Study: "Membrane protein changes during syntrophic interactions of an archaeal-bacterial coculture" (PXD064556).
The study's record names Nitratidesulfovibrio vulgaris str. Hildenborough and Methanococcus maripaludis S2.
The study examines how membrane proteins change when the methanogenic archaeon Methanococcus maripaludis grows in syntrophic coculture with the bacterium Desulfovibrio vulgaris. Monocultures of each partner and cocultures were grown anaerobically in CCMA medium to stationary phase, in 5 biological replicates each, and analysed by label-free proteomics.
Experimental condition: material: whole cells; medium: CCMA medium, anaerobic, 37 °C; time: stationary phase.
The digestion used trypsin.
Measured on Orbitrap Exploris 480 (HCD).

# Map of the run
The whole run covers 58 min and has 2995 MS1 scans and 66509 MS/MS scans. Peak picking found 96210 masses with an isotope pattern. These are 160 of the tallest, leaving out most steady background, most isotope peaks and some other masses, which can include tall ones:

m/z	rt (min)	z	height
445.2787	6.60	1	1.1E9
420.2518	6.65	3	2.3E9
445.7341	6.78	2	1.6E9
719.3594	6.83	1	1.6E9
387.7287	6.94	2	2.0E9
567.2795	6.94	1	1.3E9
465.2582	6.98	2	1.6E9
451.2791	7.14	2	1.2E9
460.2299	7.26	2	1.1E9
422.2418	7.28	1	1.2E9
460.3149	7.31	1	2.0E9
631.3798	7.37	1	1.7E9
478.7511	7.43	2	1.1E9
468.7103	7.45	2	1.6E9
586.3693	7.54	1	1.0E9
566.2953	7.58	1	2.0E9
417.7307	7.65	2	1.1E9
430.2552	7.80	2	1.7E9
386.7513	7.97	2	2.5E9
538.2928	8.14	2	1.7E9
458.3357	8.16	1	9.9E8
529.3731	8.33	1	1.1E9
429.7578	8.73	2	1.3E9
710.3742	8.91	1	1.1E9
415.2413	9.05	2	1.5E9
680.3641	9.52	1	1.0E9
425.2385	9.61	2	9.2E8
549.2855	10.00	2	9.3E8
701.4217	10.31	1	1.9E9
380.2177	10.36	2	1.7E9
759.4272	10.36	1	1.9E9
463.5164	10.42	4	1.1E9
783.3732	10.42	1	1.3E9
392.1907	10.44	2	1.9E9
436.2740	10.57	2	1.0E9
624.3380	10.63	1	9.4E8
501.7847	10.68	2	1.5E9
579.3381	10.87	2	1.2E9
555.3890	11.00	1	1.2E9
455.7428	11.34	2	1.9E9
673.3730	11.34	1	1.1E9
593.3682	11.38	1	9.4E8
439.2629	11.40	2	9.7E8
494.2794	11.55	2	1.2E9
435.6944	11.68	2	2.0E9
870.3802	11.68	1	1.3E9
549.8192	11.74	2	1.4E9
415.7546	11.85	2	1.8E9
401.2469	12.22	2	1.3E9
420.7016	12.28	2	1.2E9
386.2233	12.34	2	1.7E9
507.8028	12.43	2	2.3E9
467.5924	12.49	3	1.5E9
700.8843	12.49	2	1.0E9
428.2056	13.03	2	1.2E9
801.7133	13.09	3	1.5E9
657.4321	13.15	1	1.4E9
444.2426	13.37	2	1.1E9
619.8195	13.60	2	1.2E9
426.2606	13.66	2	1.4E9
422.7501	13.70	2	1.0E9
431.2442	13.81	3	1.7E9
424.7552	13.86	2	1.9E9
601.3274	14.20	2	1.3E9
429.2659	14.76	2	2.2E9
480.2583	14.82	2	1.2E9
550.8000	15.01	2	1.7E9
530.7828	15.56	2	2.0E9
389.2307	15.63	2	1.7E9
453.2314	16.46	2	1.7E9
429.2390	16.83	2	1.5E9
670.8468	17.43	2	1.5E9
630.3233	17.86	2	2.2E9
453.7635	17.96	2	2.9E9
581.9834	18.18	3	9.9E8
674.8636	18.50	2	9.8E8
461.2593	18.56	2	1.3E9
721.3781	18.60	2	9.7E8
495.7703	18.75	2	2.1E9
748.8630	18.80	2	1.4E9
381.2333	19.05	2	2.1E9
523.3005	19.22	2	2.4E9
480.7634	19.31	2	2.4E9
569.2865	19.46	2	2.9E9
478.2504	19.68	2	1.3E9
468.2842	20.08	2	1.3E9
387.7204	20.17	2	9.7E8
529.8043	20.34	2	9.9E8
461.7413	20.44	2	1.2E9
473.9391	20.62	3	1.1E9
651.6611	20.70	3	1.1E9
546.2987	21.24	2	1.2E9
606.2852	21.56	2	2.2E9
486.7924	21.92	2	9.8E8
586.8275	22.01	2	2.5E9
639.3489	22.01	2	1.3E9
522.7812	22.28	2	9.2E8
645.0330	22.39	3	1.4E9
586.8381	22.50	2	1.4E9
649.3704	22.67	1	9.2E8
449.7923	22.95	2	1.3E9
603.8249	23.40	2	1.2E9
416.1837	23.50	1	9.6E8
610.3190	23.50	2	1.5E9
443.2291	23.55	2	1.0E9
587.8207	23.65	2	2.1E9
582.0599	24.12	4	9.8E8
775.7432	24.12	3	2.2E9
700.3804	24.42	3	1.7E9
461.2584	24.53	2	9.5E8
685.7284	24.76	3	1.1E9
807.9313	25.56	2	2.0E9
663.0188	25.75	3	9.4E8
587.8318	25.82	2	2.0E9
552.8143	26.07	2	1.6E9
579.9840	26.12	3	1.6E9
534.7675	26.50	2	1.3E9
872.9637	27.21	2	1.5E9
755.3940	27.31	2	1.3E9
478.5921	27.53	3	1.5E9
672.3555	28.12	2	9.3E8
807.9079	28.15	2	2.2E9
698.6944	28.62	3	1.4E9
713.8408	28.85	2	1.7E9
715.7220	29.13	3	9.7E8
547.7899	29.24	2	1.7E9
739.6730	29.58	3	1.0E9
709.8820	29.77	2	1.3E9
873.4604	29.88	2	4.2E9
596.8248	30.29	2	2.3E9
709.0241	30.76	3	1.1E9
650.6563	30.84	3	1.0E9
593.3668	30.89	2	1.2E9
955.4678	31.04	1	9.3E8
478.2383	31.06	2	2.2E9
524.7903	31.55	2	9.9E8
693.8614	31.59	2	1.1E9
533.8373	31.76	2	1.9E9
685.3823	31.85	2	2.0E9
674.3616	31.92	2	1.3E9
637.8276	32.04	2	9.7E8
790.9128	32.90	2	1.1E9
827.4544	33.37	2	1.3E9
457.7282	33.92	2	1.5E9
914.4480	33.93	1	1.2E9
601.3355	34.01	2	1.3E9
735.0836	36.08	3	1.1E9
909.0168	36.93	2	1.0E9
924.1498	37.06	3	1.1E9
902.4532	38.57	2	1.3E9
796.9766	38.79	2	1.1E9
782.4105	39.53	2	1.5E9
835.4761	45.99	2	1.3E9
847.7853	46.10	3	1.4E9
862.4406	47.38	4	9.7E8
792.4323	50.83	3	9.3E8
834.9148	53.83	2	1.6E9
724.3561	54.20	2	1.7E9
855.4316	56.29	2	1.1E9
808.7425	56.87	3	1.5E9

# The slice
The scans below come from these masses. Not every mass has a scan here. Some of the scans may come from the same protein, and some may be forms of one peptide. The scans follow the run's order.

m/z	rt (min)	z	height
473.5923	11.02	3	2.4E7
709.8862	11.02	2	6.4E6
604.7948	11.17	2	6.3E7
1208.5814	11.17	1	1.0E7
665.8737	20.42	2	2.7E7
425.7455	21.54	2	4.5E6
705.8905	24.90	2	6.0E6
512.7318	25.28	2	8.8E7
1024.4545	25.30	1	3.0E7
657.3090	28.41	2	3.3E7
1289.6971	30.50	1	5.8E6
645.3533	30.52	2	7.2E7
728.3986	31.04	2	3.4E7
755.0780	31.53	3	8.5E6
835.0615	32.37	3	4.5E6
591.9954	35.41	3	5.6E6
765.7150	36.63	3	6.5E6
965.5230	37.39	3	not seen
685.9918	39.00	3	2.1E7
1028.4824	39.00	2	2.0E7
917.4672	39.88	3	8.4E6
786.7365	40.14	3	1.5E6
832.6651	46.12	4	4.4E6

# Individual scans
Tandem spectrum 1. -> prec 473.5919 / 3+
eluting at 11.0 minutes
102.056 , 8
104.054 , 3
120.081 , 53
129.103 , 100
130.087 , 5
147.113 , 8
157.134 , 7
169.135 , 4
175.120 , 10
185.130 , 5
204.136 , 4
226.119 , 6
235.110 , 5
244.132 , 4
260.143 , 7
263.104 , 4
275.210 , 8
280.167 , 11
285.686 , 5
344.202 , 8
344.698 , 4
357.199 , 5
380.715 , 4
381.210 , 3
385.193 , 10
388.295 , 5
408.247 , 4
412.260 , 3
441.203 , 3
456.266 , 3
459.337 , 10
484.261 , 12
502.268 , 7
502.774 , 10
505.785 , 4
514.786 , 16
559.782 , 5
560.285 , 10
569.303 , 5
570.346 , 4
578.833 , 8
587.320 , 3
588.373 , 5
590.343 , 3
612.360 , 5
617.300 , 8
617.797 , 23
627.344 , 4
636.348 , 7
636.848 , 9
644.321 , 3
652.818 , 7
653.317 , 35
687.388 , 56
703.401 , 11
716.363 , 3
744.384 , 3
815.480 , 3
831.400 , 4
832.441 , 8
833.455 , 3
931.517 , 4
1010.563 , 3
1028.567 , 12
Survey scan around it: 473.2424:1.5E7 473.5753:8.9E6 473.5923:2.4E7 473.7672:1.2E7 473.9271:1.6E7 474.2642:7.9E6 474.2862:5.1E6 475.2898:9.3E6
Assignments: [(147.113, "y1"), (275.210, "y2"), (388.295, "y3"), (459.337, "y4"), (588.373, "y5"), (703.401, "y6"), (832.441, "y7"), (931.517, "y8"), (1028.567, "y9"), (514.786, "y9(2+)"), (578.833, "y10(2+)"), (636.348, "y11(2+)"), (263.104, "b2"), (587.320, "b5"), (716.363, "b6"), (831.400, "b7"), (129.103, "y1-18"), (130.087, "y1-17"), (285.686, "y5-18(2+)"), (1010.563, "y9-18"), (505.785, "y9-18(2+)"), (627.344, "y11-18(2+)"), (569.303, "b5-18"), (235.110, "a2"), (441.203, "int. PVED"), (102.056, "E immonium"), (120.081, "F immonium"), (636.848, "y11(2+)+i")]
Proposed peptides:
  FDKPVEDEAIKK [99%]

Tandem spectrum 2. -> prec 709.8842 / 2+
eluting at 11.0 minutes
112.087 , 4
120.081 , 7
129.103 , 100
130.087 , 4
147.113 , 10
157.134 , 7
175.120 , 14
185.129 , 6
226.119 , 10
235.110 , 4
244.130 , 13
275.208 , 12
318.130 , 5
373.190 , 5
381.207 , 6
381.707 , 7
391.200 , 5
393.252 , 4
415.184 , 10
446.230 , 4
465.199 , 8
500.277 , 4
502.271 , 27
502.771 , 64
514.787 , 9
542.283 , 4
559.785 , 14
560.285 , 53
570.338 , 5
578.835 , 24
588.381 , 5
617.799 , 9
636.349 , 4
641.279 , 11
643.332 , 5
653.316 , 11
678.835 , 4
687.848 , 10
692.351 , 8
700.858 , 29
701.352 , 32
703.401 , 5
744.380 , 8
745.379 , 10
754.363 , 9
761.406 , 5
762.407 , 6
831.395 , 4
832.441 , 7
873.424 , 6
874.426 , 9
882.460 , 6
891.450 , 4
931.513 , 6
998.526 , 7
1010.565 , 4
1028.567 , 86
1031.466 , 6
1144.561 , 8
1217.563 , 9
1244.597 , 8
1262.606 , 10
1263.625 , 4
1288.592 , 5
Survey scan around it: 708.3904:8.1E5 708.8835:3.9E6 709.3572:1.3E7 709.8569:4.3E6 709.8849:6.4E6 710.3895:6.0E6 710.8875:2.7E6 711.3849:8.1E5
Same neutral mass as scan 1, at another charge and at about the same time. Recurring here: scan 1's y2, y6, y7, y8, y9, y9(2+), y10(2+) and y11(2+).
Assignments: [(147.113, "y1"), (275.208, "y2"), (703.401, "y6"), (832.441, "y7"), (931.513, "y8"), (1028.567, "y9"), (514.787, "y9(2+)"), (578.835, "y10(2+)"), (636.349, "y11(2+)"), (391.200, "b3"), (831.395, "b7"), (1031.466, "b9"), (1144.561, "b10"), (129.103, "y1-18"), (130.087, "y1-17"), (1010.565, "y9-18"), (373.190, "b3-18"), (235.110, "a2"), (641.279, "int. PVEDEA"), (120.081, "F immonium")]
Proposed peptides:
  FDKPVEDEAIKK [99%]

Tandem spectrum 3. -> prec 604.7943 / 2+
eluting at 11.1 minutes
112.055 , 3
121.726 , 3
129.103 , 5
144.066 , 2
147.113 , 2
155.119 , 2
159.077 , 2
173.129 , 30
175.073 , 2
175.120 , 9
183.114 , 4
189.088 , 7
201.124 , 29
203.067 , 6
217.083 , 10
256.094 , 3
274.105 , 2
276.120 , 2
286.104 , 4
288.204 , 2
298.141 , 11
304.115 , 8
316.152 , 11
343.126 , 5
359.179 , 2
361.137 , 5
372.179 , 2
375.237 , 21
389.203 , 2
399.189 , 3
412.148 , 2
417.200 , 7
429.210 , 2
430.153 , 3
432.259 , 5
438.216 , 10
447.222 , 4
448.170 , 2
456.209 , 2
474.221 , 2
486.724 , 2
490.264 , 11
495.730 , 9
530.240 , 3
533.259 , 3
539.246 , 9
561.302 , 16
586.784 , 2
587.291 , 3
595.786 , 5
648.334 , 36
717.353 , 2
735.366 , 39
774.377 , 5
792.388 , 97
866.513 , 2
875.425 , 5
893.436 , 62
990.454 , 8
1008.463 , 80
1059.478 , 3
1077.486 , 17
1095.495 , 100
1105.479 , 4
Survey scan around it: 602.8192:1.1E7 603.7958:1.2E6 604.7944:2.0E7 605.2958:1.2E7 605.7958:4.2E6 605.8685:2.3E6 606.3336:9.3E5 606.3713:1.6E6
Assignments: [(175.120, "y1"), (288.204, "y2"), (375.237, "y3"), (490.264, "y4"), (561.302, "y5"), (648.334, "y6"), (735.366, "y7"), (792.388, "y8"), (893.436, "y9"), (447.222, "y9(2+)"), (1008.463, "y10"), (1095.495, "y11"), (201.124, "b2"), (316.152, "b3"), (417.200, "b4"), (474.221, "b5"), (717.353, "y7-18"), (359.179, "y7-18(2+)"), (774.377, "y8-18"), (875.425, "y9-18"), (438.216, "y9-18(2+)"), (990.454, "y10-18"), (495.730, "y10-18(2+)"), (1077.486, "y11-18"), (539.246, "y11-18(2+)"), (183.114, "b2-18"), (298.141, "b3-18"), (399.189, "b4-18"), (456.209, "b5-18"), (173.129, "a2"), (389.203, "a4"), (595.786, "parent-18(2+)"), (159.077, "int. TG"), (175.073, "int. SS"), (189.088, "int. DT-28"), (203.067, "int. SD"), (217.083, "int. DT"), (256.094, "int. DTG-18"), (274.105, "int. DTG"), (286.104, "int. SDT-18"), (304.115, "int. SDT"), (361.137, "int. SDTG")]
Proposed peptides:
  ISDTGSSADSIR [99%]

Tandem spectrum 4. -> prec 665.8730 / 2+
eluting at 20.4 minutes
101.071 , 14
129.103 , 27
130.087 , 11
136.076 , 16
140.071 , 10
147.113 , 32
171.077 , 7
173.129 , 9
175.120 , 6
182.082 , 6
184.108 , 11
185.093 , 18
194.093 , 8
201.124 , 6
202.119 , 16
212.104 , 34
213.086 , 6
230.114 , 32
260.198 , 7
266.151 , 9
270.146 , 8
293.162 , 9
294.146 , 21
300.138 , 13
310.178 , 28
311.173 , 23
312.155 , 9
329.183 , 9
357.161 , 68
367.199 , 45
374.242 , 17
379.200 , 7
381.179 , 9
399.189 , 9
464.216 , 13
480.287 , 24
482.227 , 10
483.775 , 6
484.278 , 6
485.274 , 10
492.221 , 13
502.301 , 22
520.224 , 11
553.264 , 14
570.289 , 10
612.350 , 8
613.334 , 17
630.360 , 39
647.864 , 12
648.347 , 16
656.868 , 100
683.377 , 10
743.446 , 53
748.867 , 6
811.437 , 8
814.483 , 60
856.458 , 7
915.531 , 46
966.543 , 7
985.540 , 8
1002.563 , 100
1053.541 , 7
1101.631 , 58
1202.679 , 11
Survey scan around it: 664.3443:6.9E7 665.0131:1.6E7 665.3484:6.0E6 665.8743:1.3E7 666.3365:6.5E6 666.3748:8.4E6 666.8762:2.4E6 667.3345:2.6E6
Assignments: [(147.113, "y1"), (260.198, "y2"), (374.242, "y3"), (502.301, "y4"), (630.360, "y5"), (743.446, "y6"), (814.483, "y7"), (915.531, "y8"), (1002.563, "y9"), (1101.631, "y10"), (1202.679, "y11"), (230.114, "b2"), (329.183, "b3"), (129.103, "y1-18"), (130.087, "y1-17"), (485.274, "y4-17"), (613.334, "y5-17"), (985.540, "y9-17"), (212.104, "b2-18"), (213.086, "b2-17"), (311.173, "b3-18"), (312.155, "b3-17"), (399.189, "b4-17"), (570.289, "b6-18"), (683.377, "b7-18"), (811.437, "b8-18"), (1053.541, "b10-18"), (101.071, "a1"), (202.119, "a2"), (656.868, "parent-18(2+)"), (173.129, "int. TV-28"), (201.124, "int. TV")]
Proposed peptides:
  QTVSTALQQNLK [99%]

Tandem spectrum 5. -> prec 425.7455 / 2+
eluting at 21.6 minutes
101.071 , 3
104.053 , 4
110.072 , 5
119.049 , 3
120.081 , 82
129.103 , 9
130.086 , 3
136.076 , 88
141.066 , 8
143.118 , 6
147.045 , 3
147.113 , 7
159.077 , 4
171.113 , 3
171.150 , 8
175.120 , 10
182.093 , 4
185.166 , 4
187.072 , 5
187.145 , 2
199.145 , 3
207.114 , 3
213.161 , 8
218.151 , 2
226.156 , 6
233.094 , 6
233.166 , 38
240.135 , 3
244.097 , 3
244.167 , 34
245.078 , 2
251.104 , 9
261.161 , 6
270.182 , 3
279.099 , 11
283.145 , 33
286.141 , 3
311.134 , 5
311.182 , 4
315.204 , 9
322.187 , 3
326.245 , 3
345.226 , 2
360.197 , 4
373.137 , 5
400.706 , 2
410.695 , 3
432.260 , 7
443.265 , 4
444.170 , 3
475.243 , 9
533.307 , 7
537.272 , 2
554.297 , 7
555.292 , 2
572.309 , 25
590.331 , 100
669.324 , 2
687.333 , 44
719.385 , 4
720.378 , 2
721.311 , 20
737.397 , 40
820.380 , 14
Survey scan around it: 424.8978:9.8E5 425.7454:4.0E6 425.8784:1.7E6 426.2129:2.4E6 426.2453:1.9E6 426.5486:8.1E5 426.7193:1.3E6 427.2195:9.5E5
Assignments: [(175.120, "y1"), (345.226, "y3"), (432.260, "y4"), (533.307, "y5"), (590.331, "y6"), (737.397, "y7"), (261.161, "b2"), (719.385, "y7-18"), (720.378, "y7-17"), (360.197, "y7-18(2+)"), (233.166, "a2"), (141.066, "int. GT-18"), (143.118, "int. GI-28"), (159.077, "int. GT"), (171.113, "int. GI"), (120.081, "F immonium")]
Proposed peptides:
  LFGTSGIR [99%]

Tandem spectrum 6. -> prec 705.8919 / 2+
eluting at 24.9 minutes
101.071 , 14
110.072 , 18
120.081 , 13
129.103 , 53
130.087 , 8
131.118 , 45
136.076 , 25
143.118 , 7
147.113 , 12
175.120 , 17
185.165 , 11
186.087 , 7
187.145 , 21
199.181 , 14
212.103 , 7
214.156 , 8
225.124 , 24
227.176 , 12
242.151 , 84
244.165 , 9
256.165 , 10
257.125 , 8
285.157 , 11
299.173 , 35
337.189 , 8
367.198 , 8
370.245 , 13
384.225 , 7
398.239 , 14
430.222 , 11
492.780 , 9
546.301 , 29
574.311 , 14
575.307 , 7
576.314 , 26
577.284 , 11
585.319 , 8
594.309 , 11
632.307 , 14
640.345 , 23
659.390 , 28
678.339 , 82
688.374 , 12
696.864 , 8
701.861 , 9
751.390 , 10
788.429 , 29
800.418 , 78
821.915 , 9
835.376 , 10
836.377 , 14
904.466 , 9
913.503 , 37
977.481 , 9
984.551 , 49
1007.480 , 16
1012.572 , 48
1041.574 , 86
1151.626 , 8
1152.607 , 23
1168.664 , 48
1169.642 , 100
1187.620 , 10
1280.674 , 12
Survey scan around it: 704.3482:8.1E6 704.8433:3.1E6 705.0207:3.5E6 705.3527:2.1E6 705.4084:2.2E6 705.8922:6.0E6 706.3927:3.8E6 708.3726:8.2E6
Assignments: [(175.120, "y1"), (546.301, "y5"), (659.390, "y6"), (788.429, "y7"), (984.551, "y9"), (492.780, "y9(2+)"), (1041.574, "y10"), (1169.642, "y11"), (585.319, "y11(2+)"), (242.151, "b2"), (1151.626, "y11-18"), (1152.607, "y11-17"), (576.314, "y11-18(2+)"), (1280.674, "y12-17"), (640.345, "y12-18(2+)"), (225.124, "b2-17"), (214.156, "a2"), (285.157, "int. LGN"), (398.239, "int. LGNL"), (101.071, "Q immonium")]
Proposed peptides:
  IQQGPVELGNLSR [99%]

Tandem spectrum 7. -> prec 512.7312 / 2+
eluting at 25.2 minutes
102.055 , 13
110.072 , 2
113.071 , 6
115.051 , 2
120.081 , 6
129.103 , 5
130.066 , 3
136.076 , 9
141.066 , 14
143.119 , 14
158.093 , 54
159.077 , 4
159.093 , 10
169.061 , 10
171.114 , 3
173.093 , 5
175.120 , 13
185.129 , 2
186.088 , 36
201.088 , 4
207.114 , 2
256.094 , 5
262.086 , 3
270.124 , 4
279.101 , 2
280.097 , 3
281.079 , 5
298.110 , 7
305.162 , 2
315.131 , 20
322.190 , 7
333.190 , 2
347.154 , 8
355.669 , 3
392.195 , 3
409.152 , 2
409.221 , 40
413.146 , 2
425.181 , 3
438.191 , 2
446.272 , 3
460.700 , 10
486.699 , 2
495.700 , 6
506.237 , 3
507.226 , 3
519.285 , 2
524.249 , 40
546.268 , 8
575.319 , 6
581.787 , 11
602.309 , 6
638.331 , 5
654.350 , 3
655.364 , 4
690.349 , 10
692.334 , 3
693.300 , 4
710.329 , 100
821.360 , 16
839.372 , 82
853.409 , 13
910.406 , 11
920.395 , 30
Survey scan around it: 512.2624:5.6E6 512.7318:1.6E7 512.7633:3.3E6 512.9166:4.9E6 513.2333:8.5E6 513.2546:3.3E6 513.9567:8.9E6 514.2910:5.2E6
Assignments: [(175.120, "y1"), (322.190, "y2"), (409.221, "y3"), (524.249, "y4"), (710.329, "y5"), (355.669, "y5(2+)"), (839.372, "y6"), (910.406, "y7"), (186.088, "b2"), (315.131, "b3"), (305.162, "y2-17"), (392.195, "y3-17"), (506.237, "y4-18"), (507.226, "y4-17"), (693.300, "y5-17"), (347.154, "y5-17(2+)"), (821.360, "y6-18"), (169.061, "b2-17"), (158.093, "a2"), (173.093, "int. AE-28"), (201.088, "int. AE"), (102.055, "E immonium"), (120.081, "F immonium"), (159.093, "W immonium")]
Proposed peptides:
  NAEWDSFR [99%]

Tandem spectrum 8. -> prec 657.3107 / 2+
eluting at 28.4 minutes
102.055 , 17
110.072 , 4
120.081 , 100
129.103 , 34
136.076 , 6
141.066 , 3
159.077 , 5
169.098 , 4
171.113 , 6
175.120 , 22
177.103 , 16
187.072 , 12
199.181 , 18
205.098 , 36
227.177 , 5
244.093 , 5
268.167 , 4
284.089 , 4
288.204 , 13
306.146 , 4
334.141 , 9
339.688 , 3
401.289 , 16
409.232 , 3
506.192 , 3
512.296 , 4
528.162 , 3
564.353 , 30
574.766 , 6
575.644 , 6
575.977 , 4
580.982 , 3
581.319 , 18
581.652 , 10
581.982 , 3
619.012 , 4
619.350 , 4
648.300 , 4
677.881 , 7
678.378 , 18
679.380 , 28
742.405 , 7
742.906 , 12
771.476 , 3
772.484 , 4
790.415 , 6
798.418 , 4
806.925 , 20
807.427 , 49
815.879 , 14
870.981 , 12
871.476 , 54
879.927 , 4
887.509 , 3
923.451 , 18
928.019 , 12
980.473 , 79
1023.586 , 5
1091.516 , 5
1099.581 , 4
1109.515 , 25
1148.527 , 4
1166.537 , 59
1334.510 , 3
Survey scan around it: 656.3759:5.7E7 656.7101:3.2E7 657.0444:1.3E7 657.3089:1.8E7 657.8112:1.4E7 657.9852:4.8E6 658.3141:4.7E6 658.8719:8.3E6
Assignments: [(175.120, "y1"), (288.204, "y2"), (401.289, "y3"), (564.353, "y4"), (679.380, "y5"), (923.451, "y7"), (980.473, "y8"), (1109.515, "y9"), (1166.537, "y10"), (205.098, "b2"), (334.141, "b3"), (506.192, "b5"), (790.415, "y6-18"), (1148.527, "y10-18"), (574.766, "y10-18(2+)"), (177.103, "a2"), (306.146, "a3"), (648.300, "parent-18(2+)"), (159.077, "int. GE-28"), (187.072, "int. GE"), (199.181, "int. LI-28"), (227.177, "int. LI"), (244.093, "int. GEG"), (102.055, "E immonium"), (120.081, "F immonium"), (136.076, "Y immonium")]
Proposed peptides:
  FGEGDEDYLIR [99%]

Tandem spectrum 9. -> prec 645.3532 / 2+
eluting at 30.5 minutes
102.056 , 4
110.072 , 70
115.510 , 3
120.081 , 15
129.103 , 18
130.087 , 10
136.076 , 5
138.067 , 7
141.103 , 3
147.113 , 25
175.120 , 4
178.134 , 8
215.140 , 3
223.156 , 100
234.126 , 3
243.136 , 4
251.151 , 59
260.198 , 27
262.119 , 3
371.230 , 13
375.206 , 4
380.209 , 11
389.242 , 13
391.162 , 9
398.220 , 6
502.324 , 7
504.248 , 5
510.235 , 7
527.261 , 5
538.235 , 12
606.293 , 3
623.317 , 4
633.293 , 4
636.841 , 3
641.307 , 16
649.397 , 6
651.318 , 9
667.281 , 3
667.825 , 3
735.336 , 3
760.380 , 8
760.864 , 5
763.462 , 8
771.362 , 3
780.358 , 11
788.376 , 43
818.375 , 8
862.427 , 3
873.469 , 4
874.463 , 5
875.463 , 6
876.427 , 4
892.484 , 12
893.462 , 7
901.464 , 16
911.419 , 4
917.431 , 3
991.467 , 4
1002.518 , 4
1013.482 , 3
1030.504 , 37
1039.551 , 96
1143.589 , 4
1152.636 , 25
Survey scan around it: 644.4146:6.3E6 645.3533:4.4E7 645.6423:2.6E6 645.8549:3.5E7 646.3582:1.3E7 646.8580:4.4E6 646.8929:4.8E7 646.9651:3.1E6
Assignments: [(147.113, "y1"), (260.198, "y2"), (389.242, "y3"), (502.324, "y4"), (649.397, "y5"), (892.484, "y7"), (1039.551, "y8"), (1152.636, "y9"), (251.151, "b2"), (398.220, "b3"), (527.261, "b4"), (641.307, "b5"), (788.376, "b6"), (901.464, "b7"), (1030.504, "b8"), (1143.589, "b9"), (129.103, "y1-18"), (130.087, "y1-17"), (371.230, "y3-18"), (874.463, "y7-18"), (875.463, "y7-17"), (380.209, "b3-18"), (1013.482, "b8-17"), (223.156, "a2"), (760.380, "a6"), (873.469, "a7"), (636.841, "parent-17(2+)"), (215.140, "int. IE-28"), (234.126, "int. NF-28"), (243.136, "int. IE"), (262.119, "int. NF"), (375.206, "int. NFI"), (391.162, "int. FEN"), (504.248, "int. IFEN"), (538.235, "int. FENF"), (102.056, "E immonium"), (110.072, "H immonium"), (120.081, "F immonium")]
Proposed peptides:
  HIFENFIEIK [99%]

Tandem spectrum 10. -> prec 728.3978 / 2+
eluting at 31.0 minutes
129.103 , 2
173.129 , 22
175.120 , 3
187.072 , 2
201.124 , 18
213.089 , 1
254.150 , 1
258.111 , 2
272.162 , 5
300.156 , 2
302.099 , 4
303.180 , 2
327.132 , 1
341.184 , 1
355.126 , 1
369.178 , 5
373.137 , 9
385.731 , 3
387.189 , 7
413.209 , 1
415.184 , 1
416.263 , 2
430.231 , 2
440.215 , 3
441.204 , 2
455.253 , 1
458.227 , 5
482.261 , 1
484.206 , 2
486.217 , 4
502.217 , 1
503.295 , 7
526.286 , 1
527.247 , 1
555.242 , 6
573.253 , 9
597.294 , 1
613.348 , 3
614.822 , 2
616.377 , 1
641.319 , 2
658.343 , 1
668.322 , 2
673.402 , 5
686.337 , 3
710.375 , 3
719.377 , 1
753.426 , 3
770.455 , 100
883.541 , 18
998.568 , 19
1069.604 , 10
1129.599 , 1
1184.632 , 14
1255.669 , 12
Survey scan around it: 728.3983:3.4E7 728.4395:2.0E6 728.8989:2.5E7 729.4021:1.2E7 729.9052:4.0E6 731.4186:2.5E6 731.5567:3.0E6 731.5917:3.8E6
Assignments: [(175.120, "y1"), (303.180, "y2"), (416.263, "y3"), (503.295, "y4"), (616.377, "y5"), (673.402, "y6"), (770.455, "y7"), (385.731, "y7(2+)"), (883.541, "y8"), (998.568, "y9"), (1069.604, "y10"), (1184.632, "y11"), (1255.669, "y12"), (201.124, "b2"), (272.162, "b3"), (387.189, "b4"), (458.227, "b5"), (573.253, "b6"), (686.337, "b7"), (753.426, "y7-17"), (254.150, "b3-18"), (369.178, "b4-18"), (440.215, "b5-18"), (555.242, "b6-18"), (668.322, "b7-18"), (173.129, "a2"), (430.231, "a5"), (658.343, "a7"), (187.072, "int. AD"), (258.111, "int. ADA"), (300.156, "int. LAD"), (302.099, "int. DAD"), (373.137, "int. ADAD"), (415.184, "int. DADL")]
Proposed peptides:
  SLADADLPGLSIQR [99%]

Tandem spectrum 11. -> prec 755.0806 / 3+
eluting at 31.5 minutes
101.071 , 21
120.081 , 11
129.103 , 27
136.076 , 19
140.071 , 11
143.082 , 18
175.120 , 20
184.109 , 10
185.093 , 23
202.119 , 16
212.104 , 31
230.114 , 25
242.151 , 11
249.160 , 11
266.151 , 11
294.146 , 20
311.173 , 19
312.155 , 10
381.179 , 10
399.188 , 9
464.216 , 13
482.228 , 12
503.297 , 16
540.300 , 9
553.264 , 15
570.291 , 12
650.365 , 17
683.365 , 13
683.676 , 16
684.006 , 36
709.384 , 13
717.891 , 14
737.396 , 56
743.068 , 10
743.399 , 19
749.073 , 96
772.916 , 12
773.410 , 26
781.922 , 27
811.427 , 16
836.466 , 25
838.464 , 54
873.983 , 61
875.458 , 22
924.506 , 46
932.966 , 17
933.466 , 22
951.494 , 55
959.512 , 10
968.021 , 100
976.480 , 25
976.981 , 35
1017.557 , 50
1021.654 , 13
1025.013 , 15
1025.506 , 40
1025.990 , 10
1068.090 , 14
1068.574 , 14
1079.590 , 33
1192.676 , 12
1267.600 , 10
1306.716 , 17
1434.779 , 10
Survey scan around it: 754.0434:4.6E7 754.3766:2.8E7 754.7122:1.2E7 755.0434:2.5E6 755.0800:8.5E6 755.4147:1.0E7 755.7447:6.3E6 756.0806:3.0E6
Relative to scan 4, the neutral mass is about 932.49 Da heavier. The peaks in common include that scan's b2. Shifted by that mass: that scan's y1 to 1079.590 (y9 here), y2 to 1192.676 (y10 here), y3 to 1306.716 (y11 here), y4 to 1434.779 (y12 here).
Assignments: [(175.120, "y1"), (503.297, "y4"), (650.365, "y5"), (737.396, "y6"), (836.466, "y7"), (951.494, "y8"), (1079.590, "y9"), (540.300, "y9(2+)"), (1192.676, "y10"), (1306.716, "y11"), (1434.779, "y12"), (717.891, "y12(2+)"), (781.922, "y13(2+)"), (838.464, "y14(2+)"), (873.983, "y15(2+)"), (924.506, "y16(2+)"), (968.021, "y17(2+)"), (1017.557, "y18(2+)"), (1068.090, "y19(2+)"), (230.114, "b2"), (709.384, "y12-17(2+)"), (772.916, "y13-18(2+)"), (773.410, "y13-17(2+)"), (959.512, "y17-17(2+)"), (212.104, "b2-18"), (311.173, "b3-18"), (312.155, "b3-17"), (399.188, "b4-17"), (570.291, "b6-18"), (811.427, "b8-18"), (101.071, "a1"), (202.119, "a2"), (749.073, "parent-18(3+)"), (242.151, "int. LQ"), (120.081, "F immonium")]
Proposed peptides:
  QTVSTALQQNLKDVSFTVQR [99%]

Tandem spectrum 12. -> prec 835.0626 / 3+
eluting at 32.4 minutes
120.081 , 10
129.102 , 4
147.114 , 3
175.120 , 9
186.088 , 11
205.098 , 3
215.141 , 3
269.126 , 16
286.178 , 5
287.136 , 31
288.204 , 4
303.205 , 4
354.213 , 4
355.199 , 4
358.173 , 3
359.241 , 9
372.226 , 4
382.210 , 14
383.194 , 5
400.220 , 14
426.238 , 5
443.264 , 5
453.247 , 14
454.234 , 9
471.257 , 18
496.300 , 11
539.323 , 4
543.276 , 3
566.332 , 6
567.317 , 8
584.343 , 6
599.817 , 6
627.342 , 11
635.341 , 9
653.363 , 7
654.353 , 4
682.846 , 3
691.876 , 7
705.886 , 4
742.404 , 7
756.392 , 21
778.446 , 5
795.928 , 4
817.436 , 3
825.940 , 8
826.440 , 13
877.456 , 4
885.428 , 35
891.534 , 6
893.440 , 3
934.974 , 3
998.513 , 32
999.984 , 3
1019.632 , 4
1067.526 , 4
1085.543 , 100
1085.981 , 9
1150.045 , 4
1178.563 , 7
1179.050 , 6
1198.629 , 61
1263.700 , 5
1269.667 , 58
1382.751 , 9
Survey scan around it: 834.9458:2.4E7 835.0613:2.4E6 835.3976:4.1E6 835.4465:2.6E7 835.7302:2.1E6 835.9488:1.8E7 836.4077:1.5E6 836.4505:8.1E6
Relative to scan 8, this peptide measures about 1189.56 Da heavier. Shared peaks include that scan's b2, y1 and y2.
Assignments: [(175.120, "y1"), (288.204, "y2"), (893.440, "y9"), (682.846, "y13(2+)"), (795.928, "y15(2+)"), (877.456, "y16(2+)"), (934.974, "y17(2+)"), (1150.045, "y21(2+)"), (1178.563, "y22(2+)"), (205.098, "b2"), (120.081, "F immonium")]
Proposed peptides:
  FGEGDEDYLIRISDTGSSADSIR [90%]
Likely co-fragmented peptide: ANTLALSLEEMHAIR (2+), giving b2 186.088, b3 287.136, y3 359.241, b4 400.220, b5 471.257, y4 496.300, b6 584.343, y5 627.342, y7 885.428, y8 998.513, y9 1085.543, y10 1198.629, y11 1269.667, y12 1382.751

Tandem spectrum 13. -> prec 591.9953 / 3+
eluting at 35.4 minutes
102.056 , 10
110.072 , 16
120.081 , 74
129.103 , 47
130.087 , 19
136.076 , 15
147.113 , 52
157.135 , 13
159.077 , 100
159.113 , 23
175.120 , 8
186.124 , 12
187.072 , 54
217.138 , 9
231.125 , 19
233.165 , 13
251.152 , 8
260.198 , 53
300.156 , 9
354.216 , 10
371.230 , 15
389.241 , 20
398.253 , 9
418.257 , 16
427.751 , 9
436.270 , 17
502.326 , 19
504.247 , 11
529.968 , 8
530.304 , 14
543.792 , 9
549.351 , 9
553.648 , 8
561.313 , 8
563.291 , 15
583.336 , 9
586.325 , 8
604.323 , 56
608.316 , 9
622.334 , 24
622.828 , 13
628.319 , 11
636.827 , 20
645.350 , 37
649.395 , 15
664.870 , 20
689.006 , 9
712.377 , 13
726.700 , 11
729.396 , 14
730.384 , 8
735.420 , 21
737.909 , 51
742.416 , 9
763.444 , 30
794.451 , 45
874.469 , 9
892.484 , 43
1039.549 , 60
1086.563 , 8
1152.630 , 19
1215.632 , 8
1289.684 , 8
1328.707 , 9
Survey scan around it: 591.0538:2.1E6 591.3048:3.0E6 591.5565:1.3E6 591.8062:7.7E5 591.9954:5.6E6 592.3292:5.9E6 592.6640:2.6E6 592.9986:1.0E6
Against scan 9, this peptide measures about 484.27 Da heavier. Recurring here: that scan's y1, y2, y3, y4, y5, y7, y8 and y9. Shifted by that mass: that scan's b2 to 735.420 (b7 here).
Assignments: [(147.113, "y1"), (260.198, "y2"), (389.241, "y3"), (502.326, "y4"), (649.395, "y5"), (763.444, "y6"), (892.484, "y7"), (1039.549, "y8"), (1152.630, "y9"), (1289.684, "y10"), (645.350, "y10(2+)"), (737.909, "y12(2+)"), (794.451, "y13(2+)"), (529.968, "y13(3+)"), (553.648, "y14(3+)"), (187.072, "b2"), (300.156, "b3"), (622.334, "b6"), (735.420, "b7"), (563.291, "b10(2+)"), (636.827, "b11(2+)"), (129.103, "y1-18"), (130.087, "y1-17"), (371.230, "y3-18"), (874.469, "y7-18"), (729.396, "y12-17(2+)"), (604.323, "b6-18"), (159.077, "a2"), (186.124, "int. GK"), (251.152, "int. HI"), (436.270, "int. LGKH"), (504.247, "int. IFEN"), (102.056, "E immonium"), (110.072, "H immonium"), (120.081, "F immonium"), (530.304, "y13(3+)+i")]
Proposed peptides:
  DALGKHIFENFIEIK [99%]

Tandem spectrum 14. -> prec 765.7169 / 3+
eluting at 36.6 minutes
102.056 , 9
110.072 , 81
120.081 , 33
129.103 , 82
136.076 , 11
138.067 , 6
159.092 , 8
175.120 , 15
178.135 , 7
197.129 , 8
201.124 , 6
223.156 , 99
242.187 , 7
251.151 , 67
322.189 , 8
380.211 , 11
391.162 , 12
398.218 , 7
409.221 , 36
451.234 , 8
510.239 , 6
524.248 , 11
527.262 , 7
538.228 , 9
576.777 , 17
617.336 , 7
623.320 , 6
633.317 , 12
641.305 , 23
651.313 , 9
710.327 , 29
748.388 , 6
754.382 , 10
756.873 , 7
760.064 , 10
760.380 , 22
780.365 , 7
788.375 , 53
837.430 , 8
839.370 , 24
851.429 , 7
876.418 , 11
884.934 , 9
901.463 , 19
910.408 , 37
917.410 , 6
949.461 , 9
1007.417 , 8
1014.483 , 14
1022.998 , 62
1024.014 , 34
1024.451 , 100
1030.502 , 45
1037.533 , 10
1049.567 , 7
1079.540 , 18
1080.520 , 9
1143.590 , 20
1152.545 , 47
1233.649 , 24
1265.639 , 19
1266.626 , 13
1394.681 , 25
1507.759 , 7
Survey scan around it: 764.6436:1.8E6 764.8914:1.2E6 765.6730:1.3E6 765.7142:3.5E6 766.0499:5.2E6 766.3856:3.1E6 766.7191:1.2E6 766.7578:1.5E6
Relative to scan 9, this peptide measures about 1005.44 Da heavier. Shared peaks include scan 9's b2, b3, b4, b5, b6, b7, b8 and b9. Shifted by that mass: that scan's y1 to 1152.545 (y9 here), y2 to 1265.639 (y10 here), y3 to 1394.681 (y11 here), y4 to 1507.759 (y12 here).
Assignments: [(175.120, "y1"), (322.189, "y2"), (409.221, "y3"), (524.248, "y4"), (710.327, "y5"), (839.370, "y6"), (910.408, "y7"), (1024.451, "y8"), (1152.545, "y9"), (576.777, "y9(2+)"), (1265.639, "y10"), (633.317, "y10(2+)"), (1394.681, "y11"), (1507.759, "y12"), (754.382, "y12(2+)"), (884.934, "y14(2+)"), (949.461, "y15(2+)"), (1022.998, "y16(2+)"), (1079.540, "y17(2+)"), (251.151, "b2"), (398.218, "b3"), (527.262, "b4"), (641.305, "b5"), (788.375, "b6"), (901.463, "b7"), (451.234, "b7(2+)"), (1030.502, "b8"), (1143.590, "b9"), (1007.417, "y8-17"), (876.418, "y14-17(2+)"), (1014.483, "y16-17(2+)"), (380.211, "b3-18"), (223.156, "a2"), (760.380, "a6"), (242.187, "int. IK"), (391.162, "int. FEN"), (538.228, "int. FENF"), (102.056, "E immonium"), (110.072, "H immonium"), (120.081, "F immonium"), (159.092, "W immonium")]
Proposed peptides:
  HIFENFIEIKNAEWDSFR [99%]
Likely co-fragmented peptide: HLLESWAKVPVSVEIASEFR (3+), giving b7 837.430, y7 851.429, y9 1037.533, y11 1233.649

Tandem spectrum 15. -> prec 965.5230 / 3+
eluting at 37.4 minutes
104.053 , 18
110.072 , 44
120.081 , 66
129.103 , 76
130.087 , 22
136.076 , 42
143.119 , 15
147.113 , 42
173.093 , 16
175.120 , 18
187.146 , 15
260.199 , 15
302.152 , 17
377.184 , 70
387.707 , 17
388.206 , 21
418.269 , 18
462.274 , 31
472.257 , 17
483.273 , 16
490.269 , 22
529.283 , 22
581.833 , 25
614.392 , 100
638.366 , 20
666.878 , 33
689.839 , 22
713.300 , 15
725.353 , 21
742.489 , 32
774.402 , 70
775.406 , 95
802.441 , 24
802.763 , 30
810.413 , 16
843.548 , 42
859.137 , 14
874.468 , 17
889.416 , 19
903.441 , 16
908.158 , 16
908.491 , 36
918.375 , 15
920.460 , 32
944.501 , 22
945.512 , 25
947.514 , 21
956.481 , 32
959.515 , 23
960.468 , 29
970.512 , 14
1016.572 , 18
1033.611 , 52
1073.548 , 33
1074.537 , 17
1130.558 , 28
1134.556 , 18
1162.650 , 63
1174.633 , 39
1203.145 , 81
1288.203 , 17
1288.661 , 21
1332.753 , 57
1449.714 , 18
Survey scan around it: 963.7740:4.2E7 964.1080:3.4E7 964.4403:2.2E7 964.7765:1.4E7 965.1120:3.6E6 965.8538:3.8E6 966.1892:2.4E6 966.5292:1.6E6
Assignments: no ion series assigned
Proposed peptides: no reliable match

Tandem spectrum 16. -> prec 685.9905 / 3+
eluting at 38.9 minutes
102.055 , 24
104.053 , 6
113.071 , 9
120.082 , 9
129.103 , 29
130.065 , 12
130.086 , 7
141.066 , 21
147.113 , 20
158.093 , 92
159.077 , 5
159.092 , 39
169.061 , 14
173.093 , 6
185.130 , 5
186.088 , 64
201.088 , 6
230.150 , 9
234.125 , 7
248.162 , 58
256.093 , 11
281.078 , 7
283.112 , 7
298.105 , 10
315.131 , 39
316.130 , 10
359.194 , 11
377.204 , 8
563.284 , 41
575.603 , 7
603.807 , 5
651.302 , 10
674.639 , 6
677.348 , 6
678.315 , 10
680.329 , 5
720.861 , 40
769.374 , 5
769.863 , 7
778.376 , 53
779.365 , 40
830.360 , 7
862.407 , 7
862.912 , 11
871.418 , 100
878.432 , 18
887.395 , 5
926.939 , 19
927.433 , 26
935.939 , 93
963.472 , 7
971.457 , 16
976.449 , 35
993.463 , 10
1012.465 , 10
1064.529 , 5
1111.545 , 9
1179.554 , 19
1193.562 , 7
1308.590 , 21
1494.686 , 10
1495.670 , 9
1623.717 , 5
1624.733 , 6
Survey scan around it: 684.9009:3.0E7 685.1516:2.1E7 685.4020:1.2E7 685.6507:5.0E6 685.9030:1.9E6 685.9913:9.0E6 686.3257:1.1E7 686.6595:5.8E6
Against scan 7, this peptide measures about 1031.50 Da heavier. Shared peaks include scan 7's b2 and b3. Shifted by that mass, divided by the ion's charge: that scan's y5(2+) to 871.418 (y14(2+) here).
Assignments: [(147.113, "y1"), (248.162, "y2"), (377.204, "y3"), (563.284, "y4"), (678.315, "y5"), (779.365, "y6"), (878.432, "y7"), (603.807, "y10(2+)"), (677.348, "y11(2+)"), (720.861, "y12(2+)"), (778.376, "y13(2+)"), (871.418, "y14(2+)"), (935.939, "y15(2+)"), (971.457, "y16(2+)"), (186.088, "b2"), (315.131, "b3"), (129.103, "y1-18"), (130.086, "y1-17"), (230.150, "y2-18"), (359.194, "y3-18"), (769.374, "y13-18(2+)"), (769.863, "y13-17(2+)"), (862.407, "y14-18(2+)"), (926.939, "y15-18(2+)"), (927.433, "y15-17(2+)"), (169.061, "b2-17"), (298.105, "b3-17"), (158.093, "a2"), (173.093, "int. TA"), (201.088, "int. AE"), (316.130, "int. EW"), (102.055, "E immonium"), (120.082, "F immonium"), (159.092, "W immonium"), (862.912, "y14-18(2+)+i")]
Proposed peptides:
  NAEWDSFRTAVTDWETK [99%]

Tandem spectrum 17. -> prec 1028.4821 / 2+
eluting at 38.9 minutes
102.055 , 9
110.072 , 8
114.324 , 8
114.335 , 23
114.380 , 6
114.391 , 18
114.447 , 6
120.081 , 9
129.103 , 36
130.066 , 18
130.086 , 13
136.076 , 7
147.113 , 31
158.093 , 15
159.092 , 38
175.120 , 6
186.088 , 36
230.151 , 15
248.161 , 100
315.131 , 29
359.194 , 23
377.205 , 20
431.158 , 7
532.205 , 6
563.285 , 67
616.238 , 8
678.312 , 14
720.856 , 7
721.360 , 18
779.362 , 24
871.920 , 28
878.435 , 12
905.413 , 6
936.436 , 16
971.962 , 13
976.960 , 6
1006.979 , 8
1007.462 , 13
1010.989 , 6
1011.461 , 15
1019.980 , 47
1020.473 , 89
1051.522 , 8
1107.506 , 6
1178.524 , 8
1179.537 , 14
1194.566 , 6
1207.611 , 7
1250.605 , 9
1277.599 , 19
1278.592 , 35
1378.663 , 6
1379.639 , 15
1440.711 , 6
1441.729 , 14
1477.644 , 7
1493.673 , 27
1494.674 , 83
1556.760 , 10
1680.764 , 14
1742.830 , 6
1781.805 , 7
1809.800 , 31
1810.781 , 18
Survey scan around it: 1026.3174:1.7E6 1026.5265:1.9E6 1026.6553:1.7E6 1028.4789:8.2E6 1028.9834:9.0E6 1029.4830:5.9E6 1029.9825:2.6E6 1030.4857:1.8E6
Same neutral mass as scan 16, in a different charge state and at about the same time. The peaks in common include scan 16's y1, y2, y3, y4, y5, y6, y7 and y12(2+).
Assignments: [(147.113, "y1"), (248.161, "y2"), (377.205, "y3"), (563.285, "y4"), (678.312, "y5"), (779.362, "y6"), (878.435, "y7"), (1440.711, "y12"), (720.856, "y12(2+)"), (186.088, "b2"), (315.131, "b3"), (616.238, "b5"), (1178.524, "b10"), (1277.599, "b11"), (1493.673, "b13"), (129.103, "y1-18"), (130.086, "y1-17"), (230.151, "y2-18"), (359.194, "y3-18"), (158.093, "a2"), (431.158, "int. EWD"), (532.205, "int. TDWE"), (102.055, "E immonium"), (120.081, "F immonium"), (159.092, "W immonium")]
Proposed peptides:
  NAEWDSFRTAVTDWETK [99%]

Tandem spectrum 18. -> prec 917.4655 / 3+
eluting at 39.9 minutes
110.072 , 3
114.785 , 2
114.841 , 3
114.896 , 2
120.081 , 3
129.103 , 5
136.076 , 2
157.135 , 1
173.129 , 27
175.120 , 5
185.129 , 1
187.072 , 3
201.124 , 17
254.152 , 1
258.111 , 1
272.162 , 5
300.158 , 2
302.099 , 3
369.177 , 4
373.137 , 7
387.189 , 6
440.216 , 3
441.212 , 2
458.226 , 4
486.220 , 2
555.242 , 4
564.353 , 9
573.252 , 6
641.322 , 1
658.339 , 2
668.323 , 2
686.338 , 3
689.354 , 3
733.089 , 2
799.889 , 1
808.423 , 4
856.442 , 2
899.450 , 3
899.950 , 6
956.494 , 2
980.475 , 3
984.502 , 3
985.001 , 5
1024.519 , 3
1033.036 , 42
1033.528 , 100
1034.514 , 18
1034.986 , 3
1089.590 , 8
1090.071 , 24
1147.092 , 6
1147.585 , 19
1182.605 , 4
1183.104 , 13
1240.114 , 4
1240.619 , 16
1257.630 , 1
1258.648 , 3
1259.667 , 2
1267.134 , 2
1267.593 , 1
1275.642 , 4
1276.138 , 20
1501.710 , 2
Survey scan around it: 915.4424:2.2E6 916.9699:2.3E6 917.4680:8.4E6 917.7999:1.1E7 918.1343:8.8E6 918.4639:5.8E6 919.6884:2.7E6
Relative to scan 10, this peptide measures about 1294.59 Da heavier. Recurring here: scan 10's b2, b3, b4, b5, b6, b7 and y1. Shifted by that mass, divided by the ion's charge: that scan's y7(2+) to 1033.036 (y18(2+) here).
Assignments: [(175.120, "y1"), (564.353, "y4"), (808.423, "y6"), (980.475, "y8"), (899.450, "y15(2+)"), (984.502, "y17(2+)"), (1033.036, "y18(2+)"), (1147.092, "y20(2+)"), (1182.605, "y21(2+)"), (1240.114, "y22(2+)"), (1275.642, "y23(2+)"), (201.124, "b2"), (272.162, "b3"), (387.189, "b4"), (458.226, "b5"), (573.252, "b6"), (686.338, "b7"), (1024.519, "y18-17(2+)"), (254.152, "b3-18"), (369.177, "b4-18"), (440.216, "b5-18"), (555.242, "b6-18"), (668.323, "b7-18"), (173.129, "a2"), (658.339, "a7"), (258.111, "int. ADA"), (300.158, "int. LAD"), (302.099, "int. DAD"), (373.137, "int. ADAD"), (120.081, "F immonium"), (136.076, "Y immonium"), (899.950, "y15(2+)+i"), (985.001, "y17(2+)+i")]
Proposed peptides:
  SLADADLPGLSIQRFGEGDEDYLIR [99%]

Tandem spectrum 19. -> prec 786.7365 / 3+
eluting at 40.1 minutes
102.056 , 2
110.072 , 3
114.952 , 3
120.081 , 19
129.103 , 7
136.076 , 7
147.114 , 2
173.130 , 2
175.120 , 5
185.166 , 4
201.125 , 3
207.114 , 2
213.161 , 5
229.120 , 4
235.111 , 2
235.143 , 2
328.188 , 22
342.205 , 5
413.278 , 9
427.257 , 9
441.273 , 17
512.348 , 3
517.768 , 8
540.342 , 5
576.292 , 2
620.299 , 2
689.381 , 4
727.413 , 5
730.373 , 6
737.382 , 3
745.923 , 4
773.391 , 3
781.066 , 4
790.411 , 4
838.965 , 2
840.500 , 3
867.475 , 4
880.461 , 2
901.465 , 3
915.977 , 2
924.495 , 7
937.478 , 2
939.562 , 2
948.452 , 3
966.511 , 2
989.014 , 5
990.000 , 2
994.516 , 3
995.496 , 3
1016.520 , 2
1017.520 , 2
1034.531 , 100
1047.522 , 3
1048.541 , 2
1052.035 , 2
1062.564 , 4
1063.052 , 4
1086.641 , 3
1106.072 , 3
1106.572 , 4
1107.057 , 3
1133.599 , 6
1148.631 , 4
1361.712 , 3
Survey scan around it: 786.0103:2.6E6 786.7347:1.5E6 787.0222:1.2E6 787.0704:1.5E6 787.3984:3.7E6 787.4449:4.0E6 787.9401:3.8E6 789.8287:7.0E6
Assignments: [(175.120, "y1"), (995.496, "y9"), (576.292, "y10(2+)"), (689.381, "y12(2+)"), (745.923, "y13(2+)"), (838.965, "y14(2+)"), (867.475, "y15(2+)"), (924.495, "y16(2+)"), (989.014, "y17(2+)"), (1062.564, "y18(2+)"), (1106.072, "y19(2+)"), (235.111, "b2"), (915.977, "y16-17(2+)"), (207.114, "a2"), (781.066, "parent-17(3+)"), (102.056, "E immonium"), (120.081, "F immonium"), (136.076, "Y immonium"), (1106.572, "y19(2+)+i")]
Proposed peptides:
  FSFENGWILIRPSGTESYVR [99%]
Likely co-fragmented peptide: VLDLVPFGLTSGEAR (2+), giving b2 213.161, b3 328.188, b4 441.273, b5 540.342, y6 620.299, y8 790.411, y9 937.478, y10 1034.531, y11 1133.599, y13 1361.712

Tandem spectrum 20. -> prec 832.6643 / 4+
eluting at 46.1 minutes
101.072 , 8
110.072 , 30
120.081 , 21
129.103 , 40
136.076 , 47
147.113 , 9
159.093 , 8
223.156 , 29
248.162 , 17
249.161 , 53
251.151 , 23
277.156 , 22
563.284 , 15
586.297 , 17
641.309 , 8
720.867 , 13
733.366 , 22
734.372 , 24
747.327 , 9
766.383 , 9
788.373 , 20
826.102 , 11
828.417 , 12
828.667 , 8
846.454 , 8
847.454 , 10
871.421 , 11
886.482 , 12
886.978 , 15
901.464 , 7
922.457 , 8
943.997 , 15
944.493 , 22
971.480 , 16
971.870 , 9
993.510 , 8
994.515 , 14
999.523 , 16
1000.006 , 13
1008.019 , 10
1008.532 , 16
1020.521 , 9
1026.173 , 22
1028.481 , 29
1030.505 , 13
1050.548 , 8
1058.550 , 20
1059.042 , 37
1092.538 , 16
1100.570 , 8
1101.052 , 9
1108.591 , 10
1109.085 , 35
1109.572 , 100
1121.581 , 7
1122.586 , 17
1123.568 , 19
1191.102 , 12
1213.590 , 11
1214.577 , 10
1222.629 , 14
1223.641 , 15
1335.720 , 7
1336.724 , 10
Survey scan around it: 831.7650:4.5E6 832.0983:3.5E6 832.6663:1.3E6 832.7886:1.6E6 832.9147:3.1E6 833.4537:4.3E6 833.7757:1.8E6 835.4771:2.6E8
Assignments: [(147.113, "y1"), (248.162, "y2"), (563.284, "y4"), (720.867, "y12(2+)"), (871.421, "y14(2+)"), (1028.481, "y17(2+)"), (1092.538, "y18(2+)"), (766.383, "y19(3+)"), (1213.590, "y20(2+)"), (1026.173, "y25(3+)"), (251.151, "b2"), (641.309, "b5"), (788.373, "b6"), (901.464, "b7"), (1030.505, "b8"), (129.103, "y1-18"), (223.156, "a2"), (110.072, "H immonium"), (120.081, "F immonium"), (159.093, "W immonium")]
Proposed peptides:
  HIFENFIEIKNAEWDSFRTAVTDWETK with an M+1 precursor [90%]

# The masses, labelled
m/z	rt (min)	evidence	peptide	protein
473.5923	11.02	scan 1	FDKPVEDEAIKK	secF
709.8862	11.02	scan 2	FDKPVEDEAIKK	secF
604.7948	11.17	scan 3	ISDTGSSADSIR	secF
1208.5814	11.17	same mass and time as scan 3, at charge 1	ISDTGSSADSIR	secF
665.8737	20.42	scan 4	QTVSTALQQNLK	secF
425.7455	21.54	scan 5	LFGTSGIR	glmM
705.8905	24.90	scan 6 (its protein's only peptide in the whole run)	IQQGPVELGNLSR	rluB (rests on one peptide)
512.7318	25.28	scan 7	NAEWDSFR	glnA
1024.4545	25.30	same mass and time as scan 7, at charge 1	NAEWDSFR	glnA
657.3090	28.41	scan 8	FGEGDEDYLIR	secF
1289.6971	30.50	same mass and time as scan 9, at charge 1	HIFENFIEIK	glnA
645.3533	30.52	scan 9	HIFENFIEIK	glnA
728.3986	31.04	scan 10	SLADADLPGLSIQR	secF
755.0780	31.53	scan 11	QTVSTALQQNLKDVSFTVQR	secF
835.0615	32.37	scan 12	FGEGDEDYLIRISDTGSSADSIR	secF
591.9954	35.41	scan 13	DALGKHIFENFIEIK	glnA
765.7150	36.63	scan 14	HIFENFIEIKNAEWDSFR	glnA
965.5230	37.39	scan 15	unlabelled	-
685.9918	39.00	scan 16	NAEWDSFRTAVTDWETK	glnA
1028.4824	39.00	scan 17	NAEWDSFRTAVTDWETK	glnA
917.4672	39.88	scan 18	SLADADLPGLSIQRFGEGDEDYLIR	secF
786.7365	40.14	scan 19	FSFENGWILIRPSGTESYVR	glmM
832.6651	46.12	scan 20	HIFENFIEIKNAEWDSFRTAVTDWETK with an M+1 precursor	glnA

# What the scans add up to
- Scans 1, 2, 3, 4, 8, 10, 11, 12 and 18: 8 peptides of Protein-export membrane protein SecF (secF, Q72B21, Nitratidesulfovibrio vulgaris). These scans cover residues 58-126 of its 362 residues.
- Scans 5 and 19: 2 peptides of Phosphoglucosamine mutase (glmM, Q6LYB4, Methanococcus maripaludis). These scans cover residues 3-10 and 399-418 of its 447 residues.
- Scans 7, 9, 13, 14, 16, 17 and 20: 6 peptides of Glutamine synthetase (glnA, O59648, Methanococcus maripaludis). These scans cover residues 410-441 of its 446 residues.